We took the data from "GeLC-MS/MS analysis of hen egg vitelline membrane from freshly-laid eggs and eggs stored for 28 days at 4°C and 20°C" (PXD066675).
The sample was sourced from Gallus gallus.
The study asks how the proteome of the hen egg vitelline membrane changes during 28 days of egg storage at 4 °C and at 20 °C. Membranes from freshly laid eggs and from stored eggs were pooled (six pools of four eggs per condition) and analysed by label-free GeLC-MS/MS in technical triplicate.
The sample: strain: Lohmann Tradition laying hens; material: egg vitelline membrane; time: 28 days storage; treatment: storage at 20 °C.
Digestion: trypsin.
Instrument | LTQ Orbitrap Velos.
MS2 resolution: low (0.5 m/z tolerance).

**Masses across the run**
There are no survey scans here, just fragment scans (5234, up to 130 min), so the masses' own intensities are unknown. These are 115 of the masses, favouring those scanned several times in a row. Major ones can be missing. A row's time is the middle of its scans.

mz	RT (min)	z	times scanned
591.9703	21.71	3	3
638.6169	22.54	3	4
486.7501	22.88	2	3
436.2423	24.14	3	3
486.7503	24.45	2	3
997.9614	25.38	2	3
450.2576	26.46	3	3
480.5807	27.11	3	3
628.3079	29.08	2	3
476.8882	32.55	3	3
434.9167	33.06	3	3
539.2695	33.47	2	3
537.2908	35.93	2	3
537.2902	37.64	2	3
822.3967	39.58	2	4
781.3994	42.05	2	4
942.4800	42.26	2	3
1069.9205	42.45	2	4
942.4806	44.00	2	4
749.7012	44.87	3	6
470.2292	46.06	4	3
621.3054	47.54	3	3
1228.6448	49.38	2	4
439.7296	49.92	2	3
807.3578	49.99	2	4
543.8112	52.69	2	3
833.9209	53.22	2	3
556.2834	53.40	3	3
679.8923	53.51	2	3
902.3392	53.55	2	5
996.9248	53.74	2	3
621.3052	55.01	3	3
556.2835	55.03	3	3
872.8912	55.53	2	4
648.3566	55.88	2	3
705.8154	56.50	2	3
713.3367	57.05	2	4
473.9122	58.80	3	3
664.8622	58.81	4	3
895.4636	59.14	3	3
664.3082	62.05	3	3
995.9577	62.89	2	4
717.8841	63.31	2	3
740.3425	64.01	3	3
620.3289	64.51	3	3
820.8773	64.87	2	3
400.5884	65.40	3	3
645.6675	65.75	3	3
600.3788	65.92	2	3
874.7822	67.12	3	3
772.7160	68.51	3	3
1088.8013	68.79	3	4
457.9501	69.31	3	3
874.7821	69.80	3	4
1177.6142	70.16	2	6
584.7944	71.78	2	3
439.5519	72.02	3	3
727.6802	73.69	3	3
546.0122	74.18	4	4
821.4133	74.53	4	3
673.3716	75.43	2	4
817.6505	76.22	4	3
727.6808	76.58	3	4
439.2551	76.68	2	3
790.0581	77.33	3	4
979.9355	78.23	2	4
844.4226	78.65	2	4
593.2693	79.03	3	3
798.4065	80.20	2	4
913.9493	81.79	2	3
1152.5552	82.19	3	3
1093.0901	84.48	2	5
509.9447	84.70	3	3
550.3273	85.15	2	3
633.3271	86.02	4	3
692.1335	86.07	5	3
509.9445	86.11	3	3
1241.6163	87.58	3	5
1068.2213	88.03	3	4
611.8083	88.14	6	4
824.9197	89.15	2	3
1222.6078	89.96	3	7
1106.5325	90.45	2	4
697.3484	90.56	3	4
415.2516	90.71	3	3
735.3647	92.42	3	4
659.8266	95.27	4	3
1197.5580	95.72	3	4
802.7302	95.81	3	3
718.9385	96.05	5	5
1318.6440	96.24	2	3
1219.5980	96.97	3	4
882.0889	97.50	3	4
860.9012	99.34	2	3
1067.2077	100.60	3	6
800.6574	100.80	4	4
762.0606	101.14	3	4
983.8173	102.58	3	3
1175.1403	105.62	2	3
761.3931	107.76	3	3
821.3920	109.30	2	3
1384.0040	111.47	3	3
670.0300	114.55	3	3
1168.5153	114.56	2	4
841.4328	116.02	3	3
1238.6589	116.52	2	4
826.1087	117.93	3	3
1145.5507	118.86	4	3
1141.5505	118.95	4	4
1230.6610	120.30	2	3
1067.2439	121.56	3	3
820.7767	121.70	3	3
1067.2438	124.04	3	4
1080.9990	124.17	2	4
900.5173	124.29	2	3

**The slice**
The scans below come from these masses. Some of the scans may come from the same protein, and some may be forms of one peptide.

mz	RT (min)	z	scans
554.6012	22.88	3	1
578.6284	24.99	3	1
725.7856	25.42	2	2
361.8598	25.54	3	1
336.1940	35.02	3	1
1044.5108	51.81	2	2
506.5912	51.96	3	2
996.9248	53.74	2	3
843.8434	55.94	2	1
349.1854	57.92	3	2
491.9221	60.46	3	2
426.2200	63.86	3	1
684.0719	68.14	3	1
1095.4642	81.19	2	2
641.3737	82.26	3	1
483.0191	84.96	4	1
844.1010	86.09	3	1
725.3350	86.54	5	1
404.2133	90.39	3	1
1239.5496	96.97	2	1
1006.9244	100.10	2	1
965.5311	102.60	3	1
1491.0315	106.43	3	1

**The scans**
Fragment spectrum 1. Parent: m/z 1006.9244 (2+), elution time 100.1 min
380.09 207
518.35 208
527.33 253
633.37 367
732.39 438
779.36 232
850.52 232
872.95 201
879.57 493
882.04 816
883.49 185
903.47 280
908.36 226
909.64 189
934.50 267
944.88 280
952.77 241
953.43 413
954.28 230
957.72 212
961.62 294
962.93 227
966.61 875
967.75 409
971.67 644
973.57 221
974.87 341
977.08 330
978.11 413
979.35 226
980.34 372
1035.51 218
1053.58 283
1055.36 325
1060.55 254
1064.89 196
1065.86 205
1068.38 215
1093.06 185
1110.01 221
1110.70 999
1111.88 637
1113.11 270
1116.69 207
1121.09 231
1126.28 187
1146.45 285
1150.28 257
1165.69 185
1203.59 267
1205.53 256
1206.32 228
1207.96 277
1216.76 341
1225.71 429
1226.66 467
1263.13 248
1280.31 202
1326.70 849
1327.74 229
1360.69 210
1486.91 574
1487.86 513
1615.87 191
What each peak is: y_4 (518.35), y_5 (633.37), y_6 (732.39), y_7 (879.57), y_8 (966.61), y_9 (1053.58), y_10 (1110.70), y_11 (1225.71), y_12 (1326.70), y_13 (1486.91), y_14 (1615.87), y_15^2+ (882.04), b_4 (527.33), b_7 (903.47), y_8 isotope (967.75), y_10 isotope (1111.88), y_12 isotope (1327.74), y_13 isotope (1487.86)
First choice: YSFEC[+57.0215]TDGSSFVDEIEK
Match probability: 0.99
Protein: Slit homolog 2 protein (SLIT2, A0A8V0Y6V4)

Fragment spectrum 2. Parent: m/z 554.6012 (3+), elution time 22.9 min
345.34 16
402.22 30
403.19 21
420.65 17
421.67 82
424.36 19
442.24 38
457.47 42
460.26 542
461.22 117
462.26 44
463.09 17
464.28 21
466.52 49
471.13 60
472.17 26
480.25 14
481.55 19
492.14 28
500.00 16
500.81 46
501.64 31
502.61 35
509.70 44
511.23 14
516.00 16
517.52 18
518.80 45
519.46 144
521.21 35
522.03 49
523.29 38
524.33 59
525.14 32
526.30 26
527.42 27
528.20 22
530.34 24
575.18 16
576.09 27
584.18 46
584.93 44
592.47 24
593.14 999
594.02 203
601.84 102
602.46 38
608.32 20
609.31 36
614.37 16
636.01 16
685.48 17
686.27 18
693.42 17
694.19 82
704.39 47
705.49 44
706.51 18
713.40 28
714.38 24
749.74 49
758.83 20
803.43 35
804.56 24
What each peak is: y_4 (460.26), y_6 (704.39), y_7 (803.43), b_10^2+ (601.84), b_7-NH3^2+ or b_7-H2O^2+ (421.67), y_12^2+ or b_12^2+ (694.19), y_4 isotope (461.22)
First choice: QFGNFHKVEDPSEK
Match probability: 0.99
Protein: Mucin-5B (MUC5B, Q98UI9)

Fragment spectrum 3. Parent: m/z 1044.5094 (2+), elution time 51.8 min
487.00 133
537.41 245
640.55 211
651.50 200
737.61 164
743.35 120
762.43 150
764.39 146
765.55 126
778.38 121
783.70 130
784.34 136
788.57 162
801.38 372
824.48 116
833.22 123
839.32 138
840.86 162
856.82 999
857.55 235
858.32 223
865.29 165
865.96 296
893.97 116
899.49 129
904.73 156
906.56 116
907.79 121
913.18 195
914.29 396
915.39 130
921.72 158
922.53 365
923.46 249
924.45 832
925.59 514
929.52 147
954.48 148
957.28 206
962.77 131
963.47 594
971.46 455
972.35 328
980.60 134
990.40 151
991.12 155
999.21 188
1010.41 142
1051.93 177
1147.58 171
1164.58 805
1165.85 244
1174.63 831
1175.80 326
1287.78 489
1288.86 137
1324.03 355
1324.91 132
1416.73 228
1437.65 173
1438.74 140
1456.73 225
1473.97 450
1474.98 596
What each peak is: y_4 (537.41), y_5 (651.50), y_6 (764.39), y_7 (924.45), y_9 (1174.63), y_10 (1287.78), y_11 (1416.73), y_12^2+ (737.61), b_7 (801.38), b_10 (1164.58), b_12 (1437.65), b_16^2+ (971.46), y_7-H2O (906.56), y_12-NH3 (1456.73), b_7-NH3 (784.34), b_10-NH3 (1147.58), y_7 isotope (925.59), y_9 isotope (1175.80), y_10 isotope (1288.86), b_12 isotope (1438.74)
First choice: NEDQKGELHIC[+57.0215]LNYQVK
Match probability: 0.99
Protein: VWFD domain-containing protein (MUC5ACL, A0A8V0ZNE4)

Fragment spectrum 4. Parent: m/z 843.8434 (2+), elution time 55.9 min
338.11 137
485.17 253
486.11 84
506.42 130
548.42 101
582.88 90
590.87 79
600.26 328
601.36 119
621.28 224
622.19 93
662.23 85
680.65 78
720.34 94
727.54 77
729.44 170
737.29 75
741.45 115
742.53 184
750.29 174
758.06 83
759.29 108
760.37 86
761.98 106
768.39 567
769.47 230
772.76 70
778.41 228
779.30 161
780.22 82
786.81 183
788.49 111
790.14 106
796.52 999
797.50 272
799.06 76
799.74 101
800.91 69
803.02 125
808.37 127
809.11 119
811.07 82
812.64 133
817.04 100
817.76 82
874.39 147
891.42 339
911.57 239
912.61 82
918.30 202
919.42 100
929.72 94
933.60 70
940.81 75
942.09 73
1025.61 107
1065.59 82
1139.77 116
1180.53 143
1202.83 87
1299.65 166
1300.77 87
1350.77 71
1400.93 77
What each peak is: y_2 (338.11), y_3 (485.17), y_4 (600.26), y_6 (796.52), y_7 (911.57), y_8 (1025.61), y_9 (1139.77), y_10 (1299.65), y_11 (1400.93), y_12^2+ (729.44), b_5 (548.42), b_6 (662.23), b_8 (891.42), b_7-NH3 (759.29), b_8-NH3 (874.39), y_3 isotope (486.11), y_4 isotope (601.36), y_6 isotope (797.50), y_7 isotope (912.61), y_10 isotope (1300.77)
First choice: NDGTC[+57.0215]NNDPVDFYR
Match probability: 0.99
Protein: Slit homolog 2 protein (SLIT2, A0A8V0Y6V4)

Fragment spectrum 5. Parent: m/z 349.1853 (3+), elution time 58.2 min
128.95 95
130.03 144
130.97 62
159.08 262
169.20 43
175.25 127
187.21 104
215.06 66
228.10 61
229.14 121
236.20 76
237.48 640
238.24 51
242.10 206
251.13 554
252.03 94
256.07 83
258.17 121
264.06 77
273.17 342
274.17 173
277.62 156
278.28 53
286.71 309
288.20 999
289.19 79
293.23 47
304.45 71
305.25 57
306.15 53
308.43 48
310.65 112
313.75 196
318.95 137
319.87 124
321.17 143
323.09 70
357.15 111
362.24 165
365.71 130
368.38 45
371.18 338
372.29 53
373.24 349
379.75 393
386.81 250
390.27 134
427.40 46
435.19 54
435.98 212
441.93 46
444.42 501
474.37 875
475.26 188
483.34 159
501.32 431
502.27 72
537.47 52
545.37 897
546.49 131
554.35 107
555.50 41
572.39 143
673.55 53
What each peak is: y_1 (175.25), y_2 (288.20), y_3 (474.37), y_4 (545.37), y_4^2+ (273.17), y_5 (673.55), y_6^2+ (386.81), y_7^2+ (444.42), b_4 (373.24), b_4^2+ (187.21), b_5 (501.32), b_5^2+ (251.13), b_6 (572.39), b_6^2+ (286.71), b_7^2+ (379.75), b_6-H2O (554.35), y_3 isotope (475.26), b_5 isotope (502.27), y_4 isotope (546.49), b_6-H2O isotope (555.50)
First choice: GTDVQAWIR
Match probability: 0.99
Protein: Lysozyme C (LYZ, P00698)

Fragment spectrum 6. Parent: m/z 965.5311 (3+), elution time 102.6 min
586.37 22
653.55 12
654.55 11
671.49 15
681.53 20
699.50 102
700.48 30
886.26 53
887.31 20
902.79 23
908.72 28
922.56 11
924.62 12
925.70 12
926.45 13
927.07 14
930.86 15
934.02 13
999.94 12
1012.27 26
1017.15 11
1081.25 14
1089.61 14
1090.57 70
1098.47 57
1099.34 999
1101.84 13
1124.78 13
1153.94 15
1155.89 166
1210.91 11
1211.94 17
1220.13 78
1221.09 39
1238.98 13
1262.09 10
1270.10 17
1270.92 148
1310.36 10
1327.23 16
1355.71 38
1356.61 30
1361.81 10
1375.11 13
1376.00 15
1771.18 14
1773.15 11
What each peak is: y_15^2+ (886.26), y_19^2+ (1098.47), y_21^2+ (1220.13), y_24^2+ (1355.71), b_6 (586.37), b_7 (699.50), b_7-H2O (681.53), b_7 isotope (700.48)
First choice: GKGLTEIPTNLPETITEIRLEQNSIK
Match probability: 0.90
Protein: Slit homolog 2 protein (SLIT2, A0A8V0Y6V4)

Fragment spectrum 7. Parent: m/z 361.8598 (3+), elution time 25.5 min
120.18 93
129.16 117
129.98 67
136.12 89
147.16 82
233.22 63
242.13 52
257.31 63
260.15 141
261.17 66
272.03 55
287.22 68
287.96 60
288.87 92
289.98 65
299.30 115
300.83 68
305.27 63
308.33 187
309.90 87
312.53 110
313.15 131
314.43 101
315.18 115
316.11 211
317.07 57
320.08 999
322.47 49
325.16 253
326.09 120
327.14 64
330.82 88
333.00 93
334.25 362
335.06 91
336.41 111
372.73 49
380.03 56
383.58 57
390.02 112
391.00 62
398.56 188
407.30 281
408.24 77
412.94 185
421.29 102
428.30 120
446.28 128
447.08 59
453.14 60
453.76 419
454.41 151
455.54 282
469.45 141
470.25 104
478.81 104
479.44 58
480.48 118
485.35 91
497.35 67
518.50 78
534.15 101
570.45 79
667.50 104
What each peak is: y_1 (147.16), y_2 (260.15), y_3 (407.30), y_4 (570.45), y_5 (667.50), y_5^2+ (334.25), y_6^2+ (398.56), b_6^2+ (412.94), b_7^2+ (469.45), y_1-H2O (129.16), F immonium (120.18), Y immonium (136.12), y_3 isotope (408.24)
First choice: C[+57.0215]QKPYFLK
Match probability: 0.99
Protein: Slit homolog 2 protein (SLIT2, A0A8V0Y6V4)

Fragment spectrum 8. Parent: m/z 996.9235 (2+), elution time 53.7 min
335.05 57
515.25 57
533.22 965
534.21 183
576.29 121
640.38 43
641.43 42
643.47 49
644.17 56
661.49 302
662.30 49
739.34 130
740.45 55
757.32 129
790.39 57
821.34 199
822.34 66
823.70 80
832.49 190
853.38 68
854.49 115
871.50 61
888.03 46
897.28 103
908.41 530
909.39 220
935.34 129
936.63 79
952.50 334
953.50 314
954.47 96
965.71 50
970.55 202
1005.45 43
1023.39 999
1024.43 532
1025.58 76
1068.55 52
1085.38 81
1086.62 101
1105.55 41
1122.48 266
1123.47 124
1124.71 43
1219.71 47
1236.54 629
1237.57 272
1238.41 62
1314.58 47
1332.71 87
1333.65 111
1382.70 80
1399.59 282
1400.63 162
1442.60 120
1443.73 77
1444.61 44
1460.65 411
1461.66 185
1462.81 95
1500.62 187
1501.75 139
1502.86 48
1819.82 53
What each peak is: y_2 (335.05), y_4 (533.22), y_5 (661.49), y_6 (821.34), y_7 (908.41), y_8 (1023.39), y_9 (1122.48), y_10 (1236.54), y_11 (1399.59), y_12 (1500.62), y_13^2+ (832.49), y_14^2+ (897.28), b_6 (757.32), b_7 (871.50), b_8 (970.55), b_9 (1085.38), b_11 (1332.71), b_12 (1460.65), y_4-H2O (515.25), y_8-H2O (1005.45), y_9-NH3 (1105.55), y_14-H2O^2+ (888.03), b_5-H2O (576.29), b_6-H2O (739.34), b_7-H2O (853.38), b_7-NH3 (854.49), b_8-H2O (952.50), b_9-NH3 (1068.55), b_11-H2O (1314.58), b_12-H2O (1442.60), y_4 isotope (534.21), y_5 isotope (662.30), b_6-H2O isotope (740.45), y_6 isotope (822.34), y_7 isotope (909.39), y_8 isotope (1024.43), y_9 isotope (1123.47), y_10 isotope (1237.57), y_11 isotope (1400.63), b_12 isotope (1461.66), y_12 isotope (1501.75)
First choice: SLEYTYNVDSC[+57.0215]QPTC[+57.0215]R
Match probability: 0.99
Protein: VWFD domain-containing protein (MUC5ACL, A0A8V0ZNE4)

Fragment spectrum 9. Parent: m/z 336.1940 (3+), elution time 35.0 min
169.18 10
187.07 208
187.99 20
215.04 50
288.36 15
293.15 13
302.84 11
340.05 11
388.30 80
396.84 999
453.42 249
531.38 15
What each peak is: y_4 (531.38), y_6^2+ (396.84), y_7^2+ (453.42), b_2 (215.04), a_2 (187.07)
First choice: TINFDKLR
Match probability: 0.99
Protein: Ovalbumin-related protein Y (SERPINB14B, P01014)

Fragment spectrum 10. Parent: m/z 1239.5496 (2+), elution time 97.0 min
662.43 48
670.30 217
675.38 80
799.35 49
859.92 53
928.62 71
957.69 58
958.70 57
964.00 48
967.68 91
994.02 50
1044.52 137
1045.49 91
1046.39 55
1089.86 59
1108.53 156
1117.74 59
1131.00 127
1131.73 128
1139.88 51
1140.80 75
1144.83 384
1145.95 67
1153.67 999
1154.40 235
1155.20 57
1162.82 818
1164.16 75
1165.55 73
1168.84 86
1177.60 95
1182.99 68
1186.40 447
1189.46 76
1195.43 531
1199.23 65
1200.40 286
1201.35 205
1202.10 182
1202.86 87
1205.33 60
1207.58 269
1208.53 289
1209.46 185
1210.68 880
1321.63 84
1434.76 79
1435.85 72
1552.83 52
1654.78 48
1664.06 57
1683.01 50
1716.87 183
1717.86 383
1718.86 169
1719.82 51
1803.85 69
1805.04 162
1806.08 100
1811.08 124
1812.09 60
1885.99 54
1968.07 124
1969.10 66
What each peak is: y_8 (957.69), y_9 (1044.52), y_10 (1207.58), y_15 (1716.87), y_16 (1803.85), b_6 (675.38), b_13 (1434.76), y_10-H2O (1189.46), b_11-H2O (1140.80), b_13 isotope (1435.85)
First choice: IGNNIYSPGELIYSTM[+15.9949]DSDGC[+57.0215]R
Match probability: 0.90
Protein: Mucin-5AC (A0A8V1A049)

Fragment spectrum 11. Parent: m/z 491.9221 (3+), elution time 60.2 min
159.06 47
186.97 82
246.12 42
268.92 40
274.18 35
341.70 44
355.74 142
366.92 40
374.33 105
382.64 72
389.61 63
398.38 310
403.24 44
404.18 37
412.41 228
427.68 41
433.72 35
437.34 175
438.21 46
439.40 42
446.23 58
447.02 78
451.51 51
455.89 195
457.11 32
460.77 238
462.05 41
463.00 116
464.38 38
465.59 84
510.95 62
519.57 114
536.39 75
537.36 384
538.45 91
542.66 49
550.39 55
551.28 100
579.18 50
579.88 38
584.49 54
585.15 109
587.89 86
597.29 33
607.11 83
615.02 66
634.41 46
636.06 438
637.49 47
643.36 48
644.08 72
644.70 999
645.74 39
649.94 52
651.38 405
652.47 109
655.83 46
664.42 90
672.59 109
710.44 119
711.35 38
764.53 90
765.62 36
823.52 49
Relative to scan 3, the neutral mass is about 614.26 Da lighter. The peaks in common include scan 3's y_4, y_5 and y_6. Shifted by that mass, divided by the ion's charge: that scan's b_10 to 550.39 (b_5 here), b_12 to 823.52 (b_7 here), b_16^2+ to 664.42 (b_11^2+ here).
What each peak is: y_3 (374.33), y_4 (537.36), y_5 (651.38), y_6 (764.53), y_7^2+ (463.00), y_8^2+ (519.57), y_9^2+ (587.89), y_10^2+ (644.70), b_4 (437.34), b_5 (550.39), b_6 (710.44), b_6^2+ (355.74), b_7 (823.52), b_7^2+ (412.41), b_10^2+ (615.02), b_11^2+ (664.42), y_5-NH3 (634.41), b_4 isotope (438.21), y_4 isotope (538.45), y_5 isotope (652.47), b_6 isotope (711.35), y_6 isotope (765.62)
First choice: GELHIC[+57.0215]LNYQVK
Match probability: 0.99
Protein: VWFD domain-containing protein (MUC5ACL, A0A8V0ZNE4)

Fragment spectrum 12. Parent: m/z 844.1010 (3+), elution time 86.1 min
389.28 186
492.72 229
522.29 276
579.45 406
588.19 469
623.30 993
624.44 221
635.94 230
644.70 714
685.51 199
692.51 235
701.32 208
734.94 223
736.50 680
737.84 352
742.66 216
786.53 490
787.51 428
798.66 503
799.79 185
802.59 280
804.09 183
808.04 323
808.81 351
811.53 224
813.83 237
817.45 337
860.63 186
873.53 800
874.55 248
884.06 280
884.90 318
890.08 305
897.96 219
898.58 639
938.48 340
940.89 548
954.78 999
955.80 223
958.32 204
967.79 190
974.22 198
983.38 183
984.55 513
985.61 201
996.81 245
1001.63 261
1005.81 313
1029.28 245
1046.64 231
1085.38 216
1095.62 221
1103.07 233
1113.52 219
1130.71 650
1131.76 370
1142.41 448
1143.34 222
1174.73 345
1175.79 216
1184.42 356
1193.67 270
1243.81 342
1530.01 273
What each peak is: y_4 (522.29), y_5 (623.30), y_6 (736.50), y_7 (873.53), y_8 (1001.63), y_9 (1130.71), y_10 (1243.81), y_17^2+ (1029.28), b_6 (685.51), b_7 (786.53), b_9 (1046.64), b_10 (1174.73), b_10^2+ (588.19), b_11^2+ (644.70), b_12^2+ (701.32), b_13 (1530.01), b_15^2+ (897.96), b_16^2+ (954.78), b_18^2+ (1085.38), b_19^2+ (1142.41), y_9-NH3 (1113.52), y_5 isotope (624.44), y_7 isotope (874.55), y_9 isotope (1131.76), b_10 isotope (1175.79)
First choice: AVRFPNTPYQLLEQHITC[+57.0215]NTK
Match probability: 0.99
Protein: VWFD domain-containing protein (MUC5ACL, A0A8V0ZNE4)

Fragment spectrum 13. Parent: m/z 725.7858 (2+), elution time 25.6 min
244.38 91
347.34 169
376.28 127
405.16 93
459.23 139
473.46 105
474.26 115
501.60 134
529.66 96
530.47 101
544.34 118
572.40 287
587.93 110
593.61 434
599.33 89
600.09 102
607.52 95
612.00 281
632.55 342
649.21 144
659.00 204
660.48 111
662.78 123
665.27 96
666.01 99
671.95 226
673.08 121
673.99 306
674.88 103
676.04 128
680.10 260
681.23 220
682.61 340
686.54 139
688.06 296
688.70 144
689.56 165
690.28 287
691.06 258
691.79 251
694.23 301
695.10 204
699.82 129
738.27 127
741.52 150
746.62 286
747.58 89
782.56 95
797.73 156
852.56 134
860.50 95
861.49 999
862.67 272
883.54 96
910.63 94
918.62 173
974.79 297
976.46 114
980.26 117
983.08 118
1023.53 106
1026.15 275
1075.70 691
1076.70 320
What each peak is: y_4 (599.33), y_5 (746.62), y_6 (861.49), y_7 (974.79), y_8 (1075.70), y_10^2+ (682.61), b_3 (376.28), b_7 (852.56), y_9-H2O^2+ (593.61), b_5-H2O (572.40), y_5 isotope (747.58), y_6 isotope (862.67), y_8 isotope (1076.70)
First choice: SC[+57.0215]QTLDM[+15.9949]EC[+57.0215]YK
Match probability: 0.99
Protein: VWFD domain-containing protein (MUC5ACL, A0A8V0ZNE4)

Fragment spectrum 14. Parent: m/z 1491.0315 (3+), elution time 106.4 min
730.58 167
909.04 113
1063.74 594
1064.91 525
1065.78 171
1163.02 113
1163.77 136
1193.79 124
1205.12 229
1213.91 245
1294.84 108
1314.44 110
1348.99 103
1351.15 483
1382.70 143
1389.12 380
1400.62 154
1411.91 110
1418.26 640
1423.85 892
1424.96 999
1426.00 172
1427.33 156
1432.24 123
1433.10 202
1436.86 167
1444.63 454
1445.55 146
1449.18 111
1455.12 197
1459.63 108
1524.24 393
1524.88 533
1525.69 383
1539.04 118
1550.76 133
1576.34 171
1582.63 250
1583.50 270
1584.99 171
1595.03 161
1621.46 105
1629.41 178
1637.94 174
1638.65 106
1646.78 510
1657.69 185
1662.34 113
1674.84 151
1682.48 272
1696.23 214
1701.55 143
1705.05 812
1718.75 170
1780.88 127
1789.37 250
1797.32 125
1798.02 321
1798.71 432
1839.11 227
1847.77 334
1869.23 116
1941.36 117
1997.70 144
What each peak is: y_6 (730.58), y_9 (1063.74), y_13 (1423.85), y_14 (1539.04), y_21^2+ (1163.02), y_22^2+ (1213.91), y_26^2+ (1444.63), y_29^2+ (1646.78), y_30^2+ (1682.48), y_32^2+ (1798.02), y_33^2+ (1847.77), y_35^2+ (1997.70), y_36^3+ (1351.15), y_37^3+ (1389.12), b_27^2+ (1524.88), b_31^2+ (1705.05), b_13-H2O (1436.86)
First choice: GYSLGNWVC[+57.0215]AAKFESNFNTQATNRN[+0.9840]TDGSTDYGILQINSR
Match probability: 0.35
Close rivals: GYSLGNWVC[+57.0215]AAKFESNFNTQATN[+0.9840]RNTDGSTDYGILQINSR [0.25]; GYSLGNWVC[+57.0215]AAKFESNFNTQ[+0.9840]ATNRNTDGSTDYGILQINSR [0.10]; other [0.30]
The fragments leave the site open.
Protein: Lysozyme C (LYZ, P00698), if the peptide is right

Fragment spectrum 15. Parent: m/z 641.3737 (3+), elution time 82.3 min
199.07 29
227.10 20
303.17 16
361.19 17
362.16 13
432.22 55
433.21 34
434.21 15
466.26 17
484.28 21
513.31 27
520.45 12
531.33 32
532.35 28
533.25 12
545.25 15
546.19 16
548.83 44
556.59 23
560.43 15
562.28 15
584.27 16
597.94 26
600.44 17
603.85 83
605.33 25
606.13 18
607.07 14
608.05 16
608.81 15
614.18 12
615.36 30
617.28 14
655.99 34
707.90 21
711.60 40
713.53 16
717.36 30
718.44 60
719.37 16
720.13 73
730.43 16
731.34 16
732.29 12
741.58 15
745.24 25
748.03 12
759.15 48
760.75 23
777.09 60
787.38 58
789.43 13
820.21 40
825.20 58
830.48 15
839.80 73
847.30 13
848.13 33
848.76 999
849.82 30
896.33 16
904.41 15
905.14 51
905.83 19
What each peak is: y_4 (531.33), y_10^2+ (548.83), y_11^2+ (605.33), y_12^2+ (655.99), y_13^2+ (720.13), y_15^2+ (820.21), y_16^2+ (848.76), y_17^2+ (905.14), y_17^3+ (603.85), b_5 (484.28), y_4-H2O (513.31)
First choice: IIGSIQTLGPSNLPLDKR
Match probability: 0.99
Protein: Angiotensin-converting enzyme (ACE, Q10751)

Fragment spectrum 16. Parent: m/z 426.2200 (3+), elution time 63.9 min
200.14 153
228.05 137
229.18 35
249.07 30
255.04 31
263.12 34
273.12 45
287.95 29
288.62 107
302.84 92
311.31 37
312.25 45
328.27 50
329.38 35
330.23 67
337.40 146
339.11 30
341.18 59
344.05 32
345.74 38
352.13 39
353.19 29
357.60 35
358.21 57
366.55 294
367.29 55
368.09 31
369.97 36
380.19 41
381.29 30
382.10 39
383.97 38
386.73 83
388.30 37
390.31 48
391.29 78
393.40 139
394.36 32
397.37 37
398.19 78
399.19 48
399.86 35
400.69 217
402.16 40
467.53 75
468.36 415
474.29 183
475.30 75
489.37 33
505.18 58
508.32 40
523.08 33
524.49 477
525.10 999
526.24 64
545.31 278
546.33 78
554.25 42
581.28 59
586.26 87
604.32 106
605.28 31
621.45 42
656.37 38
Compared with scan 5, the neutral mass is about 231.10 Da heavier. The peaks in common include scan 5's y_3, y_4 and y_6^2+. Moved by the same mass, divided by the ion's charge: that scan's b_4 to 604.32 (b_6 here), b_4^2+ to 302.84 (b_6^2+ here), b_5^2+ to 366.55 (b_7^2+ here).
What each peak is: y_3 (474.29), y_4 (545.31), y_5^2+ (337.40), y_6^2+ (386.73), b_4 (390.31), b_5 (505.18), b_6 (604.32), b_6^2+ (302.84), b_7^2+ (366.55), b_6-H2O (586.26), b_8-H2O^2+ (393.40), y_3 isotope (475.30), y_4 isotope (546.33), b_6 isotope (605.28)
First choice: CKGTDVQAWIR
Match probability: 0.99
Protein: Lysozyme C (LYZ, P00698)

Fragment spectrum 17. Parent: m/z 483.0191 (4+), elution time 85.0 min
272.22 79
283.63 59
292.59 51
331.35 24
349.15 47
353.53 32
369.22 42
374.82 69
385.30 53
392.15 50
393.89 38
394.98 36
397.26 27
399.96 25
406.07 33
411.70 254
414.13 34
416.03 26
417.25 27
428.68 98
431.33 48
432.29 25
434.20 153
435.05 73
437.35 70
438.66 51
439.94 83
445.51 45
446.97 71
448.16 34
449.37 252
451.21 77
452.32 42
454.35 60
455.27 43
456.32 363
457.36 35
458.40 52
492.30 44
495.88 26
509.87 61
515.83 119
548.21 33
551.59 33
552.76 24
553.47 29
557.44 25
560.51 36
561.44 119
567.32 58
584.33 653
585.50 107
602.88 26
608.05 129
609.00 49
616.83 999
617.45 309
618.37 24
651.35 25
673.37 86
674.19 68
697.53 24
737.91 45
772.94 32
What each peak is: y_2 (272.22), y_3 (385.30), y_4 (456.32), y_5 (584.33), y_6 (697.53), b_10^2+ (616.83), b_11^2+ (673.37), b_10-H2O^2+ (608.05), y_4 isotope (457.36), y_5 isotope (585.50)
First choice: LYRLDLSENQIQAIPR
Match probability: 0.99
Protein: Slit homolog 2 protein (SLIT2, A0A8V0Y6V4)

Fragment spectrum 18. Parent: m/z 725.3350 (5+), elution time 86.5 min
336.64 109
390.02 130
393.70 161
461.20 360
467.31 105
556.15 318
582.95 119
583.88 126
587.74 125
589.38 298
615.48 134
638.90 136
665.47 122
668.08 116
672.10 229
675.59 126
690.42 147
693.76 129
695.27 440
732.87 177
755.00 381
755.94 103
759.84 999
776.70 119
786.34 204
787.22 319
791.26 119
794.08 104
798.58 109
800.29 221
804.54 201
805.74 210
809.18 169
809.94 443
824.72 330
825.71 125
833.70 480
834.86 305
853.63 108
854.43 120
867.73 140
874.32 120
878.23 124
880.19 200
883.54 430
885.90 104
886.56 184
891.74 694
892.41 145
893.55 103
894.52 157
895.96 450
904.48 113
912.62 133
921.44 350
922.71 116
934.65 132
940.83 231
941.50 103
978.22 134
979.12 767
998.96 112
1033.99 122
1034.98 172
What each peak is: y_4 (461.20), y_5 (589.38), y_6 (690.42), y_7 (804.54), b_11^2+ (638.90), b_14^2+ (833.70), b_18^2+ (1033.99), b_21^3+ (824.72), b_23^3+ (891.74)
First choice: HGLDNYRGYSLGNW[+31.9898]VC[+57.0215]AAKFESNFNTQATNR
Match probability: 0.35
Close rivals: other [0.65]
Protein: Lysozyme C (LYZ, P00698), if the peptide is right

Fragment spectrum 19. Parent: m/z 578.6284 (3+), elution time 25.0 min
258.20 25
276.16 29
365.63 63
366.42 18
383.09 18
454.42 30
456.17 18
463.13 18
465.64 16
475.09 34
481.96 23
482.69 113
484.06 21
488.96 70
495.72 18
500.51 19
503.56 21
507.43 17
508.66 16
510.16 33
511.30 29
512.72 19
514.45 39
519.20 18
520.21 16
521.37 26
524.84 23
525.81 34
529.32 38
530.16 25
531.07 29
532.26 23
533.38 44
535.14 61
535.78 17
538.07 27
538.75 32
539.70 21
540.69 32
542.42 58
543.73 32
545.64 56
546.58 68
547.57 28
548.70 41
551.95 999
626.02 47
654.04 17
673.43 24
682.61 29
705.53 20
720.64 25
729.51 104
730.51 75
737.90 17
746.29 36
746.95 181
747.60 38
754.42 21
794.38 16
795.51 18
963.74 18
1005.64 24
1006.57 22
What each peak is: y_4 (551.95), y_8^2+ (482.69), y_11^2+ (626.02), y_13^2+ (746.95)
First choice: IQEIATDPGAE[+57.0215]KNYK
Match probability: 0.35
Close rivals: IQEIATDPGAEK[+57.0215]NYK [0.35]; other [0.30]
The fragments leave the site open.
Protein: Mucin-5B (MUC5B, Q98UI9), if the peptide is right

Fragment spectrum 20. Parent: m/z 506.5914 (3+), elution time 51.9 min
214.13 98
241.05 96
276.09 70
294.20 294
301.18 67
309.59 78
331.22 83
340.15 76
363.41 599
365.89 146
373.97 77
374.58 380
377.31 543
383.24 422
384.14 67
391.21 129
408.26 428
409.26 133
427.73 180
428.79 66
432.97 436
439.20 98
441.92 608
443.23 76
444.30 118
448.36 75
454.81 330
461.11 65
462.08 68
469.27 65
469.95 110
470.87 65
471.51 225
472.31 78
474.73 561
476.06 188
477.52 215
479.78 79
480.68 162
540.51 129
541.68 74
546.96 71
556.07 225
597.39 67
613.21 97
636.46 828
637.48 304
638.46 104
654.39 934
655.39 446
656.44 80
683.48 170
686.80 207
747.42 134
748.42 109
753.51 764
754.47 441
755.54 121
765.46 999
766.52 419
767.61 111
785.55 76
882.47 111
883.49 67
What each peak is: y_2 (294.20), y_3 (408.26), y_5 (636.46), y_6 (765.46), y_6^2+ (383.24), y_7^2+ (432.97), y_10^2+ (540.51), b_3 (439.20), b_5 (597.39), b_6 (654.39), b_7 (753.51), b_7^2+ (377.31), b_8 (882.47), b_8^2+ (441.92), b_10^2+ (556.07), y_6-H2O (747.42), b_10-H2O^2+ (546.96), y_3 isotope (409.26), y_5 isotope (637.48), b_6 isotope (655.39), b_7 isotope (754.47), y_6 isotope (766.52), b_8 isotope (883.49)
First choice: KFYTGGVEEVNFK
Match probability: 0.99
Protein: Ovalbumin-related protein Y (SERPINB14B, P01014)

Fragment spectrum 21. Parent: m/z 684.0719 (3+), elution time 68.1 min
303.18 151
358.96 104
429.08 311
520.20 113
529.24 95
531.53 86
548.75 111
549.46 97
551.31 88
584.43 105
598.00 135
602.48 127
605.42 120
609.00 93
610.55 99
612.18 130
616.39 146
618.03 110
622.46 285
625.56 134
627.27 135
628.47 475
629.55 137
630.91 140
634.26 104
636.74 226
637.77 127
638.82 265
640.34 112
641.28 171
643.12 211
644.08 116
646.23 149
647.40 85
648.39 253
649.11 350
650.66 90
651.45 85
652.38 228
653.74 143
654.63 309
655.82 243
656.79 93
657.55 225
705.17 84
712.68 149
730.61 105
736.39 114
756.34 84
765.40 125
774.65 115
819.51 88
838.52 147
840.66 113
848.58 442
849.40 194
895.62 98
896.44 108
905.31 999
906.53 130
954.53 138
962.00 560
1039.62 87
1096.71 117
Compared with scan 15, the neutral mass is about 128.09 Da heavier. Recurring here: that scan's y_10^2+, y_11^2+, y_16^2+ and y_17^2+.
What each peak is: y_2 (303.18), y_5 (628.47), y_9 (1039.62), y_9^2+ (520.20), y_10 (1096.71), y_10^2+ (548.75), y_11^2+ (605.42), y_16^2+ (848.58), y_17^2+ (905.31), y_18^2+ (962.00), b_9 (954.53), y_5 isotope (629.55)
First choice: KIIGSIQTLGPSNLPLDKR
Match probability: 0.99
Protein: Angiotensin-converting enzyme (ACE, Q10751)

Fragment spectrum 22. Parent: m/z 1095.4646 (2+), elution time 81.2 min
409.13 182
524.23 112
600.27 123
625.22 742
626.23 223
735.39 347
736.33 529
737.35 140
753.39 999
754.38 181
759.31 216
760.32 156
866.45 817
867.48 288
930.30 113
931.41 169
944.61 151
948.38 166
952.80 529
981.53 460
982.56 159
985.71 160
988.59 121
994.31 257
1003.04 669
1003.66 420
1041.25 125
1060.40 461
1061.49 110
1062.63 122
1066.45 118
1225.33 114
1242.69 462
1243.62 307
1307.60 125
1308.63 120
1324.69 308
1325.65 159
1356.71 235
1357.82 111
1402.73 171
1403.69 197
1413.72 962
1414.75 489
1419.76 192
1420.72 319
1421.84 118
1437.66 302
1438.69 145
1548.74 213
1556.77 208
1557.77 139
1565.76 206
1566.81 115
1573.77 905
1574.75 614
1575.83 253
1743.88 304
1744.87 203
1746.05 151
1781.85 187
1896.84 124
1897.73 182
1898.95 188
What each peak is: y_4 (524.23), y_5 (625.22), y_6 (753.39), y_7 (866.45), y_8 (981.53), y_10 (1242.69), y_11 (1356.71), y_12 (1413.72), y_13 (1573.77), y_15 (1743.88), y_16^2+ (952.80), y_17^2+ (1003.04), b_9 (948.38), b_12 (1324.69), b_13 (1437.66), b_14 (1565.76), b_16 (1781.85), b_17 (1896.84), y_6-H2O (735.39), y_13-NH3 (1556.77), b_6-NH3 (600.27), b_7-H2O (759.31), b_9-NH3 (931.41), b_12-NH3 (1307.60), b_13-H2O (1419.76), b_14-NH3 (1548.74), y_5 isotope (626.23), y_6 isotope (754.38), y_7 isotope (867.48), y_8 isotope (982.56), y_10 isotope (1243.62), b_12-NH3 isotope (1308.63), b_12 isotope (1325.65), y_11 isotope (1357.82), y_12 isotope (1414.75), b_13 isotope (1438.69), y_13-NH3 isotope (1557.77), b_14 isotope (1566.81), y_13 isotope (1574.75), y_15 isotope (1744.87)
First choice: GQTC[+57.0215]GLC[+57.0215]GNFNDIQTDDFK
Match probability: 0.99
Protein: VWFD domain-containing protein (MUC5ACL, A0A8V0ZNE4)

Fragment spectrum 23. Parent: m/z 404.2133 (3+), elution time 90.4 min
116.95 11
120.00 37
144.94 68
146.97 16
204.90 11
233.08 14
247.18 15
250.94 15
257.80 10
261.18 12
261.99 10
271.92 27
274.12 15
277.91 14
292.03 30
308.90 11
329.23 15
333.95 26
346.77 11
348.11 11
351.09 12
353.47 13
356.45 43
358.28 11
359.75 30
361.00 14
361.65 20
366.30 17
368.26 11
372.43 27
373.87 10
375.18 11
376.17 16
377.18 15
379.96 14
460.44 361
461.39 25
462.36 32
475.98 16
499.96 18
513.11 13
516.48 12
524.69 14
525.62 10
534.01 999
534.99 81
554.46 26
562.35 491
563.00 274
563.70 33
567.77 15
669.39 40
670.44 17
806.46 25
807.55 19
What each peak is: y_4 (554.46), y_5 (669.39), y_6 (806.46), y_7^2+ (460.44), y_8^2+ (534.01), y_8^3+ (356.45), y_9^2+ (562.35), b_2 (144.94), b_3 (292.03), b_5^2+ (271.92), F immonium (120.00), y_5 isotope (670.44)
First choice: SGFLHDFFIK
Match probability: 0.99
Protein: Bactericidal permeability-increasing protein (BPIFCB, A0A8V0YZ43)

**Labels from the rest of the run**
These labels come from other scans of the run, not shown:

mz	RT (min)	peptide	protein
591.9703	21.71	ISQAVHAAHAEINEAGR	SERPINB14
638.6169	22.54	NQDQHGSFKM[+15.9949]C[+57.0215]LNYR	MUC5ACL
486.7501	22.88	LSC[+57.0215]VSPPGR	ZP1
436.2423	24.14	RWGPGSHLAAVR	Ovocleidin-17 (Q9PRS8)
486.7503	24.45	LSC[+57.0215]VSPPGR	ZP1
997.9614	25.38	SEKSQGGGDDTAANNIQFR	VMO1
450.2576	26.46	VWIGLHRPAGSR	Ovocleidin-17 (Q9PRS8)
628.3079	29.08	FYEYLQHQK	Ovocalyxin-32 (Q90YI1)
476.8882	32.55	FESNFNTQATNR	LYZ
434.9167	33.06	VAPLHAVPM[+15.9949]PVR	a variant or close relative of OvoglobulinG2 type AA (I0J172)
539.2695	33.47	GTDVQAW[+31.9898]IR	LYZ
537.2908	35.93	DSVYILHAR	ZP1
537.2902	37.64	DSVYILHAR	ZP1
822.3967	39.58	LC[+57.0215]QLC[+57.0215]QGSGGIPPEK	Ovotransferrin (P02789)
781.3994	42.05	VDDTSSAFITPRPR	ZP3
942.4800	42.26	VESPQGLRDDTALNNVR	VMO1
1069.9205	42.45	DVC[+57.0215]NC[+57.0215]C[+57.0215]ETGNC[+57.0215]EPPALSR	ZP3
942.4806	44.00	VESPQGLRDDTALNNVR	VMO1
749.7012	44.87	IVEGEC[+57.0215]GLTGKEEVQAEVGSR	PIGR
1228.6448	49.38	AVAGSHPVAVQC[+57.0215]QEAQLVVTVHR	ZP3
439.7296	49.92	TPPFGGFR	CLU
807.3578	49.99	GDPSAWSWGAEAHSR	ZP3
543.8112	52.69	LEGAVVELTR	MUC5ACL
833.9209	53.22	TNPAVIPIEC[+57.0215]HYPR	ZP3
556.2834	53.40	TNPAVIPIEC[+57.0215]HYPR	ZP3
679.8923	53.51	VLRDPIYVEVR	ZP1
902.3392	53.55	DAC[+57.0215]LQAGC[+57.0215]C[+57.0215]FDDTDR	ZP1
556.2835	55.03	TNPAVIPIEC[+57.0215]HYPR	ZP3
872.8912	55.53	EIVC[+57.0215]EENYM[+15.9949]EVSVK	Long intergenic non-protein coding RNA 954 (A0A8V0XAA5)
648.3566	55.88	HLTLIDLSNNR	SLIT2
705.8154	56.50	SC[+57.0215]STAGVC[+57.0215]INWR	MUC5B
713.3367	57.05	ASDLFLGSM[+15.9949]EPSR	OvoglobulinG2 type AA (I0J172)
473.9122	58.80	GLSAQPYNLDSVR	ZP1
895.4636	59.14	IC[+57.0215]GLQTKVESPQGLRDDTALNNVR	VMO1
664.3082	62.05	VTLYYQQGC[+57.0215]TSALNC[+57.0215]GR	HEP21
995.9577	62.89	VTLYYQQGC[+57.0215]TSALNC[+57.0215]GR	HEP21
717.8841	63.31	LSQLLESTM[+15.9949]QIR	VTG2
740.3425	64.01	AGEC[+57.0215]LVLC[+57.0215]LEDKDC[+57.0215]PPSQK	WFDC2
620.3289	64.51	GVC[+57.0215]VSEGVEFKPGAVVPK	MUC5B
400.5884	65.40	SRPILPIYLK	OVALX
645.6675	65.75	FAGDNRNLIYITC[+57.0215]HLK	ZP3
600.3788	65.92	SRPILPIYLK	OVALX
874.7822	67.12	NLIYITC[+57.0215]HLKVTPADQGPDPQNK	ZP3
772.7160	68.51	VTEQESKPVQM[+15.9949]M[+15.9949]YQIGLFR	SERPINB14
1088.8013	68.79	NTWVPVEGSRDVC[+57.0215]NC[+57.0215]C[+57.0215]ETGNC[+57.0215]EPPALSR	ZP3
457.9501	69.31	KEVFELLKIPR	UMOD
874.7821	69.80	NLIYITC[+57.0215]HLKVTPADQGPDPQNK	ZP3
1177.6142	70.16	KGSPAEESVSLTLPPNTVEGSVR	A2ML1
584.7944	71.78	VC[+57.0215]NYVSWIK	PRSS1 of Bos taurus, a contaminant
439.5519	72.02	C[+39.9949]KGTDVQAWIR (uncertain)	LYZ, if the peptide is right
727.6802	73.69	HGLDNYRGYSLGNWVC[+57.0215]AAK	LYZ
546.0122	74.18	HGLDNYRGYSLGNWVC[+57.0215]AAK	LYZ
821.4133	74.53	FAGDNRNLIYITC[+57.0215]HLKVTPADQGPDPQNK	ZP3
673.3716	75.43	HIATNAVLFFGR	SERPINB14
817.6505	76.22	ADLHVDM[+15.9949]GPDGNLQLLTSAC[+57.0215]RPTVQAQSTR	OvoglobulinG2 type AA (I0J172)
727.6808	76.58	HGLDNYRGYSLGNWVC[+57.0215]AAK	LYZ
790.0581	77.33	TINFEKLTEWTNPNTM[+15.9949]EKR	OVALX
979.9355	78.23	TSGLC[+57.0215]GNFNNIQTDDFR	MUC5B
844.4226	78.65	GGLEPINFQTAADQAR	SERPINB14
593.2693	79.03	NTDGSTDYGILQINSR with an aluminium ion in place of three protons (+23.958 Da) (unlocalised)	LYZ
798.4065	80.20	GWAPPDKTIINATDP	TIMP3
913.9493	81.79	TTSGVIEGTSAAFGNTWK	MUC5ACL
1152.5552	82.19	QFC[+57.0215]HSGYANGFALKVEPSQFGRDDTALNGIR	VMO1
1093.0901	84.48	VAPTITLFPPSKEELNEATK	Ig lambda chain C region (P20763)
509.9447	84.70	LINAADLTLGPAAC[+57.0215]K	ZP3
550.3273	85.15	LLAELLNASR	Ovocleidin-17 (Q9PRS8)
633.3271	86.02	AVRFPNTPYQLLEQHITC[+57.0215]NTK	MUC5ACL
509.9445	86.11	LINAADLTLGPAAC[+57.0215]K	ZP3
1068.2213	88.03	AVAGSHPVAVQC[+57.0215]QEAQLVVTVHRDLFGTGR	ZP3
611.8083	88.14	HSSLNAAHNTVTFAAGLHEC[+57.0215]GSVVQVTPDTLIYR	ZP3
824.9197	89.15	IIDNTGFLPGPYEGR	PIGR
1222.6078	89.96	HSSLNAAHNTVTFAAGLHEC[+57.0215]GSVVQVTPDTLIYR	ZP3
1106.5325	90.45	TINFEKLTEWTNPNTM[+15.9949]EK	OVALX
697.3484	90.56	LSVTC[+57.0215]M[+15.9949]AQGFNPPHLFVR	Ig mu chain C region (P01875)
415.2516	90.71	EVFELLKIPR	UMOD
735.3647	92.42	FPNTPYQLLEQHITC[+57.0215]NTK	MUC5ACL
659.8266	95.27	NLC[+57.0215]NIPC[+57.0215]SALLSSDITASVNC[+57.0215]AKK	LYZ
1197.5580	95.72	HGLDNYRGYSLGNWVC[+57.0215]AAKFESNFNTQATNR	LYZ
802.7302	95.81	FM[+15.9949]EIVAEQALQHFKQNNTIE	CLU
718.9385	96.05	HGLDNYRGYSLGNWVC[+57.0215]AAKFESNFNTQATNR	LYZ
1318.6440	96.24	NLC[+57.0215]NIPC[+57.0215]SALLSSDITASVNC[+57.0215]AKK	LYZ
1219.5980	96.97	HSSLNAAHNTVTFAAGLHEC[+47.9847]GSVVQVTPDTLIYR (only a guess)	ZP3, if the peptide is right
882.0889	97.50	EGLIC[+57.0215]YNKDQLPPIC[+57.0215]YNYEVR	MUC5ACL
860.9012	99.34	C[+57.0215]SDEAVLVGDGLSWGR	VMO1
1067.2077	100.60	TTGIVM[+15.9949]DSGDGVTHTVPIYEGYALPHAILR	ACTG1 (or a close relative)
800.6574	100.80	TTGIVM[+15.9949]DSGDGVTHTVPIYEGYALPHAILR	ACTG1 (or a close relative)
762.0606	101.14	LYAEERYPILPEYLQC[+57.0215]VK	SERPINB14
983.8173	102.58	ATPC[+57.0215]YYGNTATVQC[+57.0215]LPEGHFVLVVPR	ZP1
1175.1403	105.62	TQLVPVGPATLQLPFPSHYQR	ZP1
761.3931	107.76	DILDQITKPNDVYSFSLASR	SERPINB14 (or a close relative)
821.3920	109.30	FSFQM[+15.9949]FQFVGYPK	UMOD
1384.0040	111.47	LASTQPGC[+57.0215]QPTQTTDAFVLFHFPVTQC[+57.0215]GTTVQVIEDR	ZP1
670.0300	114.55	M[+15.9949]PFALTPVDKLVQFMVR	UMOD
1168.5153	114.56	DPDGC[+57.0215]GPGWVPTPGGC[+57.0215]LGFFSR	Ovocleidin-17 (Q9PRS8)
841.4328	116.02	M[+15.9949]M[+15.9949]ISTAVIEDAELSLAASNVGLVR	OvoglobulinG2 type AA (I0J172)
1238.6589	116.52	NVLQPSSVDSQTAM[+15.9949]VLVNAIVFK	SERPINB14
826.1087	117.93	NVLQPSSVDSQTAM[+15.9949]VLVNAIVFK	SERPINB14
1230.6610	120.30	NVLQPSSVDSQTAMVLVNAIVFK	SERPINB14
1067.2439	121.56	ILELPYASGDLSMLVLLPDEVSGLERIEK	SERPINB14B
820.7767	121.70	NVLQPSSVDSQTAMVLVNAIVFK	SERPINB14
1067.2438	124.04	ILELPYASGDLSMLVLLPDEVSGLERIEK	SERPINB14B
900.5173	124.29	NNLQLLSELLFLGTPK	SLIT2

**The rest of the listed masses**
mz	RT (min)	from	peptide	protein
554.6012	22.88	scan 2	QFGNFHKVEDPSEK	MUC5B
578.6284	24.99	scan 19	IQEIATDPGAE[+57.0215]KNYK (only a guess)	MUC5B, if the peptide is right
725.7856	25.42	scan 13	SC[+57.0215]QTLDM[+15.9949]EC[+57.0215]YK	MUC5ACL
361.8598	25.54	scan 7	C[+57.0215]QKPYFLK	SLIT2
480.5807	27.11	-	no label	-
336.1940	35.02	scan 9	TINFDKLR	SERPINB14B
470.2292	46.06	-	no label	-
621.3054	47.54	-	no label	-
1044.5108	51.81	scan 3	NEDQKGELHIC[+57.0215]LNYQVK	MUC5ACL
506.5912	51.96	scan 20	KFYTGGVEEVNFK	SERPINB14B
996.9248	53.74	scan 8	SLEYTYNVDSC[+57.0215]QPTC[+57.0215]R	MUC5ACL
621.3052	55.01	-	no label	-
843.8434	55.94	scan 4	NDGTC[+57.0215]NNDPVDFYR	SLIT2
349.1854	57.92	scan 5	GTDVQAWIR	LYZ
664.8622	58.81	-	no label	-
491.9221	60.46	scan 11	GELHIC[+57.0215]LNYQVK	MUC5ACL
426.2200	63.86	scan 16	CKGTDVQAWIR	LYZ
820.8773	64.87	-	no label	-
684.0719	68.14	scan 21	KIIGSIQTLGPSNLPLDKR	ACE
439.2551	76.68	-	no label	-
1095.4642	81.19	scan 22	GQTC[+57.0215]GLC[+57.0215]GNFNDIQTDDFK	MUC5ACL
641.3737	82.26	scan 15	IIGSIQTLGPSNLPLDKR	ACE
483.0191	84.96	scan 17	LYRLDLSENQIQAIPR	SLIT2
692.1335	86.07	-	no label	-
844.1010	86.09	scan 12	AVRFPNTPYQLLEQHITC[+57.0215]NTK	MUC5ACL
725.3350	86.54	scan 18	HGLDNYRGYSLGNW[+31.9898]VC[+57.0215]AAKFESNFNTQATNR (only a guess)	LYZ, if the peptide is right
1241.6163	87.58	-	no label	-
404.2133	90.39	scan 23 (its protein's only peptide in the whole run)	SGFLHDFFIK	BPIFCB (rests on one peptide)
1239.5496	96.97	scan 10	IGNNIYSPGELIYSTM[+15.9949]DSDGC[+57.0215]R	Mucin-5AC (A0A8V1A049)
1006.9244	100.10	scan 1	YSFEC[+57.0215]TDGSSFVDEIEK	SLIT2
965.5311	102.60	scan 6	GKGLTEIPTNLPETITEIRLEQNSIK	SLIT2
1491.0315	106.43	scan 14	GYSLGNWVC[+57.0215]AAKFESNFNTQATNRN[+0.9840]TDGSTDYGILQINSR (only a guess)	LYZ, if the peptide is right
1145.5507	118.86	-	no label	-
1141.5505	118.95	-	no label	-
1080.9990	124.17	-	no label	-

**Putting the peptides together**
- Scans 1, 4, 6, 7 and 17: 5 peptides of Slit homolog 2 protein (SLIT2, A0A8V0Y6V4). These scans cover residues 128-143, 291-316, 686-693, 924-937 and 1506-1522 of its 1533 residues.
- Scans 3, 8, 11, 12, 13 and 22: 6 peptides of VWFD domain-containing protein (MUC5ACL, A0A8V0ZNE4). These scans cover residues 569-587, 711-726, 829-839, 1602-1618 and 1725-1745 of its 2139 residues.
- Scans 5 and 16: 2 peptides of Lysozyme C (LYZ, P00698). These scans cover residues 133-143 of its 147 residues. Scans 14 and 18 may belong here too.
- Scans 9 and 20: 2 peptides of Ovalbumin-related protein Y (SERPINB14B, P01014). These scans cover residues 124-136 and 259-266 of its 388 residues.
- Scans 15 and 21: 2 peptides of Angiotensin-converting enzyme (ACE, Q10751). These scans cover residues 107-125 of its 1281 residues.